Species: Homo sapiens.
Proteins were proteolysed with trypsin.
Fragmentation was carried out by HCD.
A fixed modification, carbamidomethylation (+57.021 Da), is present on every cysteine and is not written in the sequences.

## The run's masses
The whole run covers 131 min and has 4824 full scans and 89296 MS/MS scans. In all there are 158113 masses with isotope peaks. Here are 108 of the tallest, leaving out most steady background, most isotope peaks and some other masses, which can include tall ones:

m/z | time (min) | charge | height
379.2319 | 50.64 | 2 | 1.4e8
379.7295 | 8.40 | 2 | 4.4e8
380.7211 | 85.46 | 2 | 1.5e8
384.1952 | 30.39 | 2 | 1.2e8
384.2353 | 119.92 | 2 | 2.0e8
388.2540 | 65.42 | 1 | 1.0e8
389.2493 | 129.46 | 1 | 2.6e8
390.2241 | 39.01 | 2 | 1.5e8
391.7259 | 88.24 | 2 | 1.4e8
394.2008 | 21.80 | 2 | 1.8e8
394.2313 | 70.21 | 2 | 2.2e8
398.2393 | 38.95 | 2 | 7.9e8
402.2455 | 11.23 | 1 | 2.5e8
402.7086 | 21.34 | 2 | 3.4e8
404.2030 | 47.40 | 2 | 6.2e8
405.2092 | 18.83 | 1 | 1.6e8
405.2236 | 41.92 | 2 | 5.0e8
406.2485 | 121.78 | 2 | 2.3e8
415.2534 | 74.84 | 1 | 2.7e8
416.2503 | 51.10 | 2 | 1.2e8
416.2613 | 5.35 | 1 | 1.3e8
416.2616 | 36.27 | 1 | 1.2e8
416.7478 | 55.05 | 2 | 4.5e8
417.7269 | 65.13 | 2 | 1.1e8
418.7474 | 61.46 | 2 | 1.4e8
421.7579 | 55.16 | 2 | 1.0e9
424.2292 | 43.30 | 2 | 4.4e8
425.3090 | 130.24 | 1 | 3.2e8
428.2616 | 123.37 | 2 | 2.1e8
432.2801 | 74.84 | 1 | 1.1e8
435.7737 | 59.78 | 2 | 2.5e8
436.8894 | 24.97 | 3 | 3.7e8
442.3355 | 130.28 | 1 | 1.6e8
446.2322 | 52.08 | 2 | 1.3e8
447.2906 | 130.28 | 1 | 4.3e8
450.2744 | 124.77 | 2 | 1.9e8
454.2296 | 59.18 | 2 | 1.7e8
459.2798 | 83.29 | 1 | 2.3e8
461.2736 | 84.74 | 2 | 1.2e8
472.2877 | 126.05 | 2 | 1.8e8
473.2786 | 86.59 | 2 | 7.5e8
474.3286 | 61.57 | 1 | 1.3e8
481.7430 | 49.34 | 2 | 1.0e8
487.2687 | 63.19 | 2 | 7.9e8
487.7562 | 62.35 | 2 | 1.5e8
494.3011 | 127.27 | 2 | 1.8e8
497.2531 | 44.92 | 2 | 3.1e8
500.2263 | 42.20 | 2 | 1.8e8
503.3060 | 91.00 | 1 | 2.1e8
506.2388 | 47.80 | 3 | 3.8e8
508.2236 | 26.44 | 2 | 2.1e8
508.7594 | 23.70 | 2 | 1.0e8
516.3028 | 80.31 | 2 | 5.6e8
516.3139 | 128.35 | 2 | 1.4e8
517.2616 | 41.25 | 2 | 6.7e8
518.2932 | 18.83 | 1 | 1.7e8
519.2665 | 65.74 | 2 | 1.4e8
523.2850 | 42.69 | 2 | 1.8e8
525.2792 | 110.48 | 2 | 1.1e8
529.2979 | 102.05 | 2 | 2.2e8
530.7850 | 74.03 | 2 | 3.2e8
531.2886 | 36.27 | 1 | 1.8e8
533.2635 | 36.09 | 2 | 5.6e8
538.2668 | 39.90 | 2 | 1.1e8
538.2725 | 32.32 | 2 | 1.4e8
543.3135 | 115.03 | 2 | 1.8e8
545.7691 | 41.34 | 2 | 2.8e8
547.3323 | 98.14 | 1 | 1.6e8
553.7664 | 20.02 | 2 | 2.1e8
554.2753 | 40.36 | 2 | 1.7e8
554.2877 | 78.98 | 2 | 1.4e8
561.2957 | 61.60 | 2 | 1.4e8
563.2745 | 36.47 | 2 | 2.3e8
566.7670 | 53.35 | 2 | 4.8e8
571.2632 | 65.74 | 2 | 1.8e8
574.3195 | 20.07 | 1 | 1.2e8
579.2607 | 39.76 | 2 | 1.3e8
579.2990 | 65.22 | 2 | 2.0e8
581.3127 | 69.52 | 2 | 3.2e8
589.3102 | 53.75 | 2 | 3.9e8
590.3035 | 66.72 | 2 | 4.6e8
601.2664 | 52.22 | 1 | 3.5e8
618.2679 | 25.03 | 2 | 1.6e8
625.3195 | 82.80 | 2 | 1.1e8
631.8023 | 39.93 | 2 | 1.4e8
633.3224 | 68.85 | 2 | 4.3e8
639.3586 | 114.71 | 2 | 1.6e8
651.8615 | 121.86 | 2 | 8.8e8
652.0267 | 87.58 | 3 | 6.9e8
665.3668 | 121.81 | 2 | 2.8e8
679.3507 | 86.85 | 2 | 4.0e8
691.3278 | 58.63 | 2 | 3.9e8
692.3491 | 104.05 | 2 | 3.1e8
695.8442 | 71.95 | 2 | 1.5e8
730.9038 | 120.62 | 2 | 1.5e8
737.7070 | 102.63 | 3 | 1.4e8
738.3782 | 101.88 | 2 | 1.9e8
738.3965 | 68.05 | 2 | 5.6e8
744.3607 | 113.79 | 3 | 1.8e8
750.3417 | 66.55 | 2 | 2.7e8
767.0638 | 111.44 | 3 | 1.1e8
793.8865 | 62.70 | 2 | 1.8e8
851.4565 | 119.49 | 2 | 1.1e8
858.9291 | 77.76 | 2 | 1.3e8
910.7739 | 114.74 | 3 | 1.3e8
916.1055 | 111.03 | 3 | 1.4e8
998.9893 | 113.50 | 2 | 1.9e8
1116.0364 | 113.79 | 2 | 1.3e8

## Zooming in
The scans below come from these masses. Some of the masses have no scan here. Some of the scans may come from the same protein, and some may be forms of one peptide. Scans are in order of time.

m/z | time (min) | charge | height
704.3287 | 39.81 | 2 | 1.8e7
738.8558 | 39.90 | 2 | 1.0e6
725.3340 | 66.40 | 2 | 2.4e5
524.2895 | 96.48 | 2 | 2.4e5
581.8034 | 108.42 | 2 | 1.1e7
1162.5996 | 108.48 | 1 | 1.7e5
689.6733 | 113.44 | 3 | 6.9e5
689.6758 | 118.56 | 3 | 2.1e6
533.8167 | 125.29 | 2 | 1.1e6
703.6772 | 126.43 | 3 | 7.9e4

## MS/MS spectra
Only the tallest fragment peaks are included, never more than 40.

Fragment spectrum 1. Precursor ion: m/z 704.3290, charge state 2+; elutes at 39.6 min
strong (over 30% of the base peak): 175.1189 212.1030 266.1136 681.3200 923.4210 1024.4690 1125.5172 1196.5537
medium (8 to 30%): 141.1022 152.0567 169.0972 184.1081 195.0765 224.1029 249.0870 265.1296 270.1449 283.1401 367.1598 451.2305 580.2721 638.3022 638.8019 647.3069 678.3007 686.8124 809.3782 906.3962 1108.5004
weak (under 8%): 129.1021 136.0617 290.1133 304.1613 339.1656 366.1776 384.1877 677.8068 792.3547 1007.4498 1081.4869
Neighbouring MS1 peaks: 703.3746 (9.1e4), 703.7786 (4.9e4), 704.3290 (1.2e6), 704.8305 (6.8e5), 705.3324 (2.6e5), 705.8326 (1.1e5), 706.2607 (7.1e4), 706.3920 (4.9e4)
Fragment matches: {"175.12": "y(1)", "304.16": "y(2)", "451.23": "y(3)", "580.27": "y(4)", "681.32": "y(5)", "809.38": "y(6)", "923.42": "y(7)", "1024.47": "y(8)", "1125.52": "y(9)", "1196.55": "y(10)", "647.31": "y(11)++", "212.10": "b(2)", "283.14": "b(3)", "384.19": "b(4)", "792.35": "y(6)-NH3", "906.40": "y(7)-NH3", "1007.45": "y(8)-NH3", "1108.50": "y(9)-NH3", "638.30": "y(11)-H2O++", "195.08": "b(2)-NH3", "265.13": "b(3)-H2O", "266.11": "b(3)-NH3", "366.18": "b(4)-H2O", "367.16": "b(4)-NH3", "184.11": "a(2)", "141.10": "internal PA-CO", "169.10": "internal PA", "270.14": "internal PAT", "638.80": "y(11)-H2O++ 13C"}
Likeliest peptide: NPATTNQTEFER, 0.99
From: Cyclin-dependent kinase 9 (CDK9, P50750)

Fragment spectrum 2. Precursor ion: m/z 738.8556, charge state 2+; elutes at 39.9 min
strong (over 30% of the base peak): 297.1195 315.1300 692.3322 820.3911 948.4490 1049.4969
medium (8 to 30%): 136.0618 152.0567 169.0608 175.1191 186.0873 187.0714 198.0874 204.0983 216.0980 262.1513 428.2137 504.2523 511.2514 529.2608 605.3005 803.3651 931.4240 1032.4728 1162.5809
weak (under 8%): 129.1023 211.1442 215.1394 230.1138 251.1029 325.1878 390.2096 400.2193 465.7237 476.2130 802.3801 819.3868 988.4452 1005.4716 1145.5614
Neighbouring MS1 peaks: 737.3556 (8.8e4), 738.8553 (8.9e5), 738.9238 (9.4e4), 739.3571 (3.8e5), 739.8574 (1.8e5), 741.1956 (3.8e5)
Fragment matches: {"175.12": "y(1)", "262.15": "y(2)", "390.21": "y(3)", "504.25": "y(4)", "605.30": "y(5)", "692.33": "y(6)", "820.39": "y(7)", "948.45": "y(8)", "1049.50": "y(9)", "1162.58": "y(10)", "187.07": "b(2)", "315.13": "b(3)", "428.21": "b(4)", "529.26": "b(5)", "802.38": "y(7)-H2O", "803.37": "y(7)-NH3", "931.42": "y(8)-NH3", "465.72": "y(8)-H2O++", "1032.47": "y(9)-NH3", "1145.56": "y(10)-NH3", "169.06": "b(2)-H2O", "297.12": "b(3)-H2O", "511.25": "b(5)-H2O", "400.22": "a(4)", "198.09": "internal SQ-H2O", "215.14": "internal IT", "216.10": "internal SQ", "230.11": "internal TQ"}
Likeliest peptide: (+42.01)-GSQITQQSTNQSR, 0.90
From: Cyclin-dependent kinase 9 (CDK9, P50750)

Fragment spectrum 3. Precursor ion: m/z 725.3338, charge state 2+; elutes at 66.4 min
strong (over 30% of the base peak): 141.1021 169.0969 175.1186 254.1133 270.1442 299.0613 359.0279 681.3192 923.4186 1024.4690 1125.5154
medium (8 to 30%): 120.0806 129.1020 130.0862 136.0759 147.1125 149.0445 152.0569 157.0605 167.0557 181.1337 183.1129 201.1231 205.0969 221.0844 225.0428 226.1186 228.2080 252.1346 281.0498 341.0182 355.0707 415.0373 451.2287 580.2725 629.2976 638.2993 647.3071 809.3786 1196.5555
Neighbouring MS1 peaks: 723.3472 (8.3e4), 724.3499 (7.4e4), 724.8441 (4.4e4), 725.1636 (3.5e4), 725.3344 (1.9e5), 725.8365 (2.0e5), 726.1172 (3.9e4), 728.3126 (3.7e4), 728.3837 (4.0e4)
Against scan 1, the neutral mass is about 42.01 Da heavier. Recurring here: scan 1's y(4), y(5), y(6), y(7), y(8), y(9), y(10) and y(11)++. Shifted by that mass: scan 1's b(2) to 254.11.
Fragment matches: {"175.12": "y(1)", "451.23": "y(3)", "580.27": "y(4)", "681.32": "y(5)", "809.38": "y(6)", "923.42": "y(7)", "1024.47": "y(8)", "1125.52": "y(9)", "1196.56": "y(10)", "647.31": "y(11)++", "157.06": "b(1)", "254.11": "b(2)", "638.30": "y(11)-H2O++", "226.12": "a(2)", "141.10": "internal PA-CO", "169.10": "internal PA", "252.13": "internal PAT-H2O", "270.14": "internal PAT", "120.08": "imm. F"}
Likeliest peptide: (+42.01)-NPATTNQTEFER, 0.85
From: Cyclin-dependent kinase 9 (CDK9, P50750)

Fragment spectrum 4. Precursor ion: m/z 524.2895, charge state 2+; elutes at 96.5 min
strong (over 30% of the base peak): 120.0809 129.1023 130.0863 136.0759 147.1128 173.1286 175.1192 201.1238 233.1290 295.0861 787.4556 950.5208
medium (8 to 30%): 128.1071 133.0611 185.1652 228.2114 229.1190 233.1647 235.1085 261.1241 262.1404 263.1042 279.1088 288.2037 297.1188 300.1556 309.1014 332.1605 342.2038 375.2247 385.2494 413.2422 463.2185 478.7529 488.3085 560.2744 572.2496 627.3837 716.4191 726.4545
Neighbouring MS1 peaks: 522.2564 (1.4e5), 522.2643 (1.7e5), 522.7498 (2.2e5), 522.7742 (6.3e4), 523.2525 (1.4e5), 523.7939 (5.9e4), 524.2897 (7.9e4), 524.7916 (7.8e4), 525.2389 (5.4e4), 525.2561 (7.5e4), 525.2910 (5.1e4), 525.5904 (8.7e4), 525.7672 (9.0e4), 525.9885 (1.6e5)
Fragment matches: {"147.11": "y(1)", "262.14": "y(2)", "375.22": "y(3)", "488.31": "y(4)", "716.42": "y(6)", "787.46": "y(7)", "950.52": "y(8)", "261.12": "b(2)", "332.16": "b(3)", "560.27": "b(5)", "129.10": "y(1)-H2O", "130.09": "y(1)-NH3", "233.13": "a(2)", "300.16": "internal ALD", "342.20": "internal LDL", "413.24": "internal ALDL", "463.22": "internal YALD", "136.08": "imm. Y"}
Likeliest peptide: PYALDLIDK, 0.99
From: Cyclin-dependent kinase 9 (CDK9, P50750)

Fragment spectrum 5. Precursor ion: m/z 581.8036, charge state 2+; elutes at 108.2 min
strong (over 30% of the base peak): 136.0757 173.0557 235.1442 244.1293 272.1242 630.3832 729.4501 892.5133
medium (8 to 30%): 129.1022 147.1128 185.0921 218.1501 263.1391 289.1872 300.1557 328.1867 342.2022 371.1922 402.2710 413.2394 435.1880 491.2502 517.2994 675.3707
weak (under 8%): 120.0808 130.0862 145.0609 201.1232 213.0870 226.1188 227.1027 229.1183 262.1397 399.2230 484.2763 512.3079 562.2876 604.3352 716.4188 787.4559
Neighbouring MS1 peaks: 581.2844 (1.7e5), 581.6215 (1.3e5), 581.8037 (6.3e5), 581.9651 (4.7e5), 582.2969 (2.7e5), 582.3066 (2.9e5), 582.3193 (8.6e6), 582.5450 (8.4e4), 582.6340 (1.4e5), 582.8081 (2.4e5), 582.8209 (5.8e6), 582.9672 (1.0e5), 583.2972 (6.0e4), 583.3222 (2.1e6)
Compared with scan 4, this peptide measures about 115.03 Da heavier. The peaks in common include scan 4's y(1), y(2), y(6) and y(7).
Fragment matches: {"147.11": "y(1)", "262.14": "y(2)", "716.42": "y(6)", "787.46": "y(7)", "213.09": "b(2)", "129.10": "y(1)-H2O", "130.09": "y(1)-NH3", "244.13": "y(2)-H2O", "185.09": "a(2)", "136.08": "imm. Y"}
Likeliest peptide: DPYALDLIDK, 0.99
From: Cyclin-dependent kinase 9 (CDK9, P50750)
Probably mixed in: DGVYVLDLAAK (2+, m/z 582.32): b(2) 173.06, y(2) 218.15, b(3) 272.12, y(3) 289.19, y(4) 402.27, b(4) 435.19, y(5) 517.30, y(6) 630.38, y(7) 729.45, y(8) 892.51

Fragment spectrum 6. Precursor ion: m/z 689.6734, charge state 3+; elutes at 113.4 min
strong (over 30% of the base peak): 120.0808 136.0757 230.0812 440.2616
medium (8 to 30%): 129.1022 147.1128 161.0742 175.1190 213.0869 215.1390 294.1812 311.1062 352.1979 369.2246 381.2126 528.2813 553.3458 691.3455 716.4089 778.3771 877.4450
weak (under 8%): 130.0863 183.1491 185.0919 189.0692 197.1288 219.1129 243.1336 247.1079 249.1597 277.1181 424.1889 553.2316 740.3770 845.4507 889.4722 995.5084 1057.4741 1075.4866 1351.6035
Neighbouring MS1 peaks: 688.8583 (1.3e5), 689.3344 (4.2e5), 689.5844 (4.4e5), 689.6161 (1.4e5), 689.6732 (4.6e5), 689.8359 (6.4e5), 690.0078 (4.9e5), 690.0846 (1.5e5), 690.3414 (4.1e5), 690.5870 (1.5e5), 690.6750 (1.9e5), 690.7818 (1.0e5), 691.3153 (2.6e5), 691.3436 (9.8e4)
Fragment matches: {"175.12": "y(1)", "369.22": "y(3)", "440.26": "y(4)", "553.35": "y(5)", "716.41": "y(6)", "845.45": "y(7)", "189.07": "b(2)", "740.38": "b(7)", "1075.49": "b(10)", "1351.60": "b(12)", "352.20": "y(3)-NH3", "1057.47": "b(10)-H2O", "161.07": "a(2)", "197.13": "internal LT-H2O", "215.14": "internal LT", "277.12": "internal FE", "120.08": "imm. F", "136.08": "imm. Y"}
Likeliest peptide: GMLSTHLTSM(+15.99)FEYLAPPR, 0.99
From: Cyclin-dependent kinase 9 (CDK9, P50750)
Probably mixed in: YM(+15.99)LEPDPDKRPDIYQVSYFSFK (4+, m/z 689.33): y(1) 147.11, y(2) 294.18, b(2) 311.11, y(3) 381.21, b(3) 424.19, y(4) 528.28, b(4) 553.23, y(5) 691.35, y(6) 778.38, y(7) 877.45

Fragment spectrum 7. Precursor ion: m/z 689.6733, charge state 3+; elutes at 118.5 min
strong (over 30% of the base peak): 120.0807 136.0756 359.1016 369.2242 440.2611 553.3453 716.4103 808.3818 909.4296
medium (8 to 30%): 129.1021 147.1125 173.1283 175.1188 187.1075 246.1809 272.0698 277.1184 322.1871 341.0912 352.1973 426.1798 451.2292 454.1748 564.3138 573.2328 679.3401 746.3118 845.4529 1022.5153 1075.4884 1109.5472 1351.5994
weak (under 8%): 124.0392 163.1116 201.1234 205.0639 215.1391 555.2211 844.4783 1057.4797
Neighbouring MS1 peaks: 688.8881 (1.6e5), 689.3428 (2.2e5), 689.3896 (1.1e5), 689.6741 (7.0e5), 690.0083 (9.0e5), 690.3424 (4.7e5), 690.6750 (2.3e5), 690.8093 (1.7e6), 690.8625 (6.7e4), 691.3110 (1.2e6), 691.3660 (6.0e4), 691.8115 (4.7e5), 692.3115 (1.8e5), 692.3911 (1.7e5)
Same precursor as scan 6, but 5 min later. A modification may sit on another residue here, which would move the fragments between the two sites. Recurring here: that scan's b(10), b(12), y(1), y(3), y(4), y(5), y(6) and y(7).
Fragment matches: {"175.12": "y(1)", "369.22": "y(3)", "440.26": "y(4)", "553.35": "y(5)", "716.41": "y(6)", "845.45": "y(7)", "205.06": "b(2)", "1075.49": "b(10)", "1351.60": "b(12)", "352.20": "y(3)-NH3", "1057.48": "b(10)-H2O", "173.13": "internal LS-CO", "201.12": "internal LS", "215.14": "internal LT", "277.12": "internal FE", "120.08": "imm. F", "136.08": "imm. Y"}
Likeliest peptide: GM(+15.99)LSTHLTSMFEYLAPPR, 0.80; else GMLSTHLTSM(+15.99)FEYLAPPR, 0.10
From: Cyclin-dependent kinase 9 (CDK9, P50750)

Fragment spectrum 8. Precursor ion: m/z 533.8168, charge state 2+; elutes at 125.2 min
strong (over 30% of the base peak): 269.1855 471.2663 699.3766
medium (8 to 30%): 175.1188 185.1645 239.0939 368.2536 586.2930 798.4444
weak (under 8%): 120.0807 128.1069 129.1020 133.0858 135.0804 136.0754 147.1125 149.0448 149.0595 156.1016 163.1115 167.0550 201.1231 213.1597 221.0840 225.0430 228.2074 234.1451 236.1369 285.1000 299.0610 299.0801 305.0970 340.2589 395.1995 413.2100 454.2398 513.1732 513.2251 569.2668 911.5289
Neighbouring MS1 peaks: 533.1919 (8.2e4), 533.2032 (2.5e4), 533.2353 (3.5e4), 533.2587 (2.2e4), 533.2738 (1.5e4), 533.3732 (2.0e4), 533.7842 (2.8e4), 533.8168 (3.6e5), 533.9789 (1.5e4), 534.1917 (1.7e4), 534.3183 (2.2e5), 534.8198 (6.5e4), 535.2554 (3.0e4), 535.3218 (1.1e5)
Fragment matches: {"175.12": "y(1)", "471.27": "y(4)", "236.14": "y(4)++", "586.29": "y(5)", "699.38": "y(6)", "798.44": "y(7)", "911.53": "y(8)", "156.10": "b(1)", "269.19": "b(2)", "368.25": "b(3)", "454.24": "y(4)-NH3", "569.27": "y(5)-NH3", "128.11": "a(1)", "340.26": "a(3)", "185.16": "internal LV-CO", "213.16": "internal LV"}
Likeliest peptide: (+42.01)-LLVLDPAQR, 0.85
From: Cyclin-dependent kinase 9 (CDK9, P50750)

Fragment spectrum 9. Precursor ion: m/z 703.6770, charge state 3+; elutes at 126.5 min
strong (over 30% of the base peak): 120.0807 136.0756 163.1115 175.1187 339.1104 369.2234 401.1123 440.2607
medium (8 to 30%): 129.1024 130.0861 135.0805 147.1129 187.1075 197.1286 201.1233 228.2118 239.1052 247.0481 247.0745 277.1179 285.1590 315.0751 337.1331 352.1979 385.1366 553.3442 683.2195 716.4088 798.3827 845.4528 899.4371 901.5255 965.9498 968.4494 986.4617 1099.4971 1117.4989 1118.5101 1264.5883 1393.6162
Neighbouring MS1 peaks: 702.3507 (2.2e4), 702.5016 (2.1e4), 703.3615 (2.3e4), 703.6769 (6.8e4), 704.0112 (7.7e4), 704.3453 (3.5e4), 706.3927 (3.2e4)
Compared with scan 6, the neutral mass is about 42.01 Da heavier. Shared peaks include scan 6's y(1), y(3), y(4), y(5), y(6) and y(7). Shifted by that mass: scan 6's b(10) to 1117.50, b(12) to 1393.62.
Fragment matches: {"175.12": "y(1)", "369.22": "y(3)", "440.26": "y(4)", "553.34": "y(5)", "716.41": "y(6)", "845.45": "y(7)", "247.07": "b(2)", "798.38": "b(7)", "899.44": "b(8)", "986.46": "b(9)", "1117.50": "b(10)", "1393.62": "b(12)", "352.20": "y(3)-NH3", "968.45": "b(9)-H2O", "1099.50": "b(10)-H2O", "201.12": "internal LS", "277.12": "internal FE", "120.08": "imm. F", "136.08": "imm. Y", "1118.51": "b(10) 13C"}
Likeliest peptide: (+42.01)-GM(+15.99)LSTHLTSMFEYLAPPR, 0.85
From: Cyclin-dependent kinase 9 (CDK9, P50750)

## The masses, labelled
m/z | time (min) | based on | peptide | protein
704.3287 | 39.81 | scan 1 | NPATTNQTEFER | CDK9
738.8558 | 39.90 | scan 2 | (+42.01)-GSQITQQSTNQSR | CDK9
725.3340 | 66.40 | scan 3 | (+42.01)-NPATTNQTEFER | CDK9
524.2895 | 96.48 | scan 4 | PYALDLIDK | CDK9
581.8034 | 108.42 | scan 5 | DPYALDLIDK | CDK9
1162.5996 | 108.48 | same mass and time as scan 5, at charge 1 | DPYALDLIDK | CDK9
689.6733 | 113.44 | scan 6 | GMLSTHLTSM(+15.99)FEYLAPPR | CDK9
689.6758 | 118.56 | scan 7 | GM(+15.99)LSTHLTSMFEYLAPPR (site uncertain) | CDK9
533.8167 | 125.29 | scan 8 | (+42.01)-LLVLDPAQR | CDK9
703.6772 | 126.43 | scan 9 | (+42.01)-GM(+15.99)LSTHLTSMFEYLAPPR | CDK9

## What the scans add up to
- Scans 1, 2, 3, 4, 5, 6, 7, 8 and 9: 6 peptides of Cyclin-dependent kinase 9 (CDK9, P50750). These scans cover residues 285-303, 326-343 and 346-370 of its 372 residues.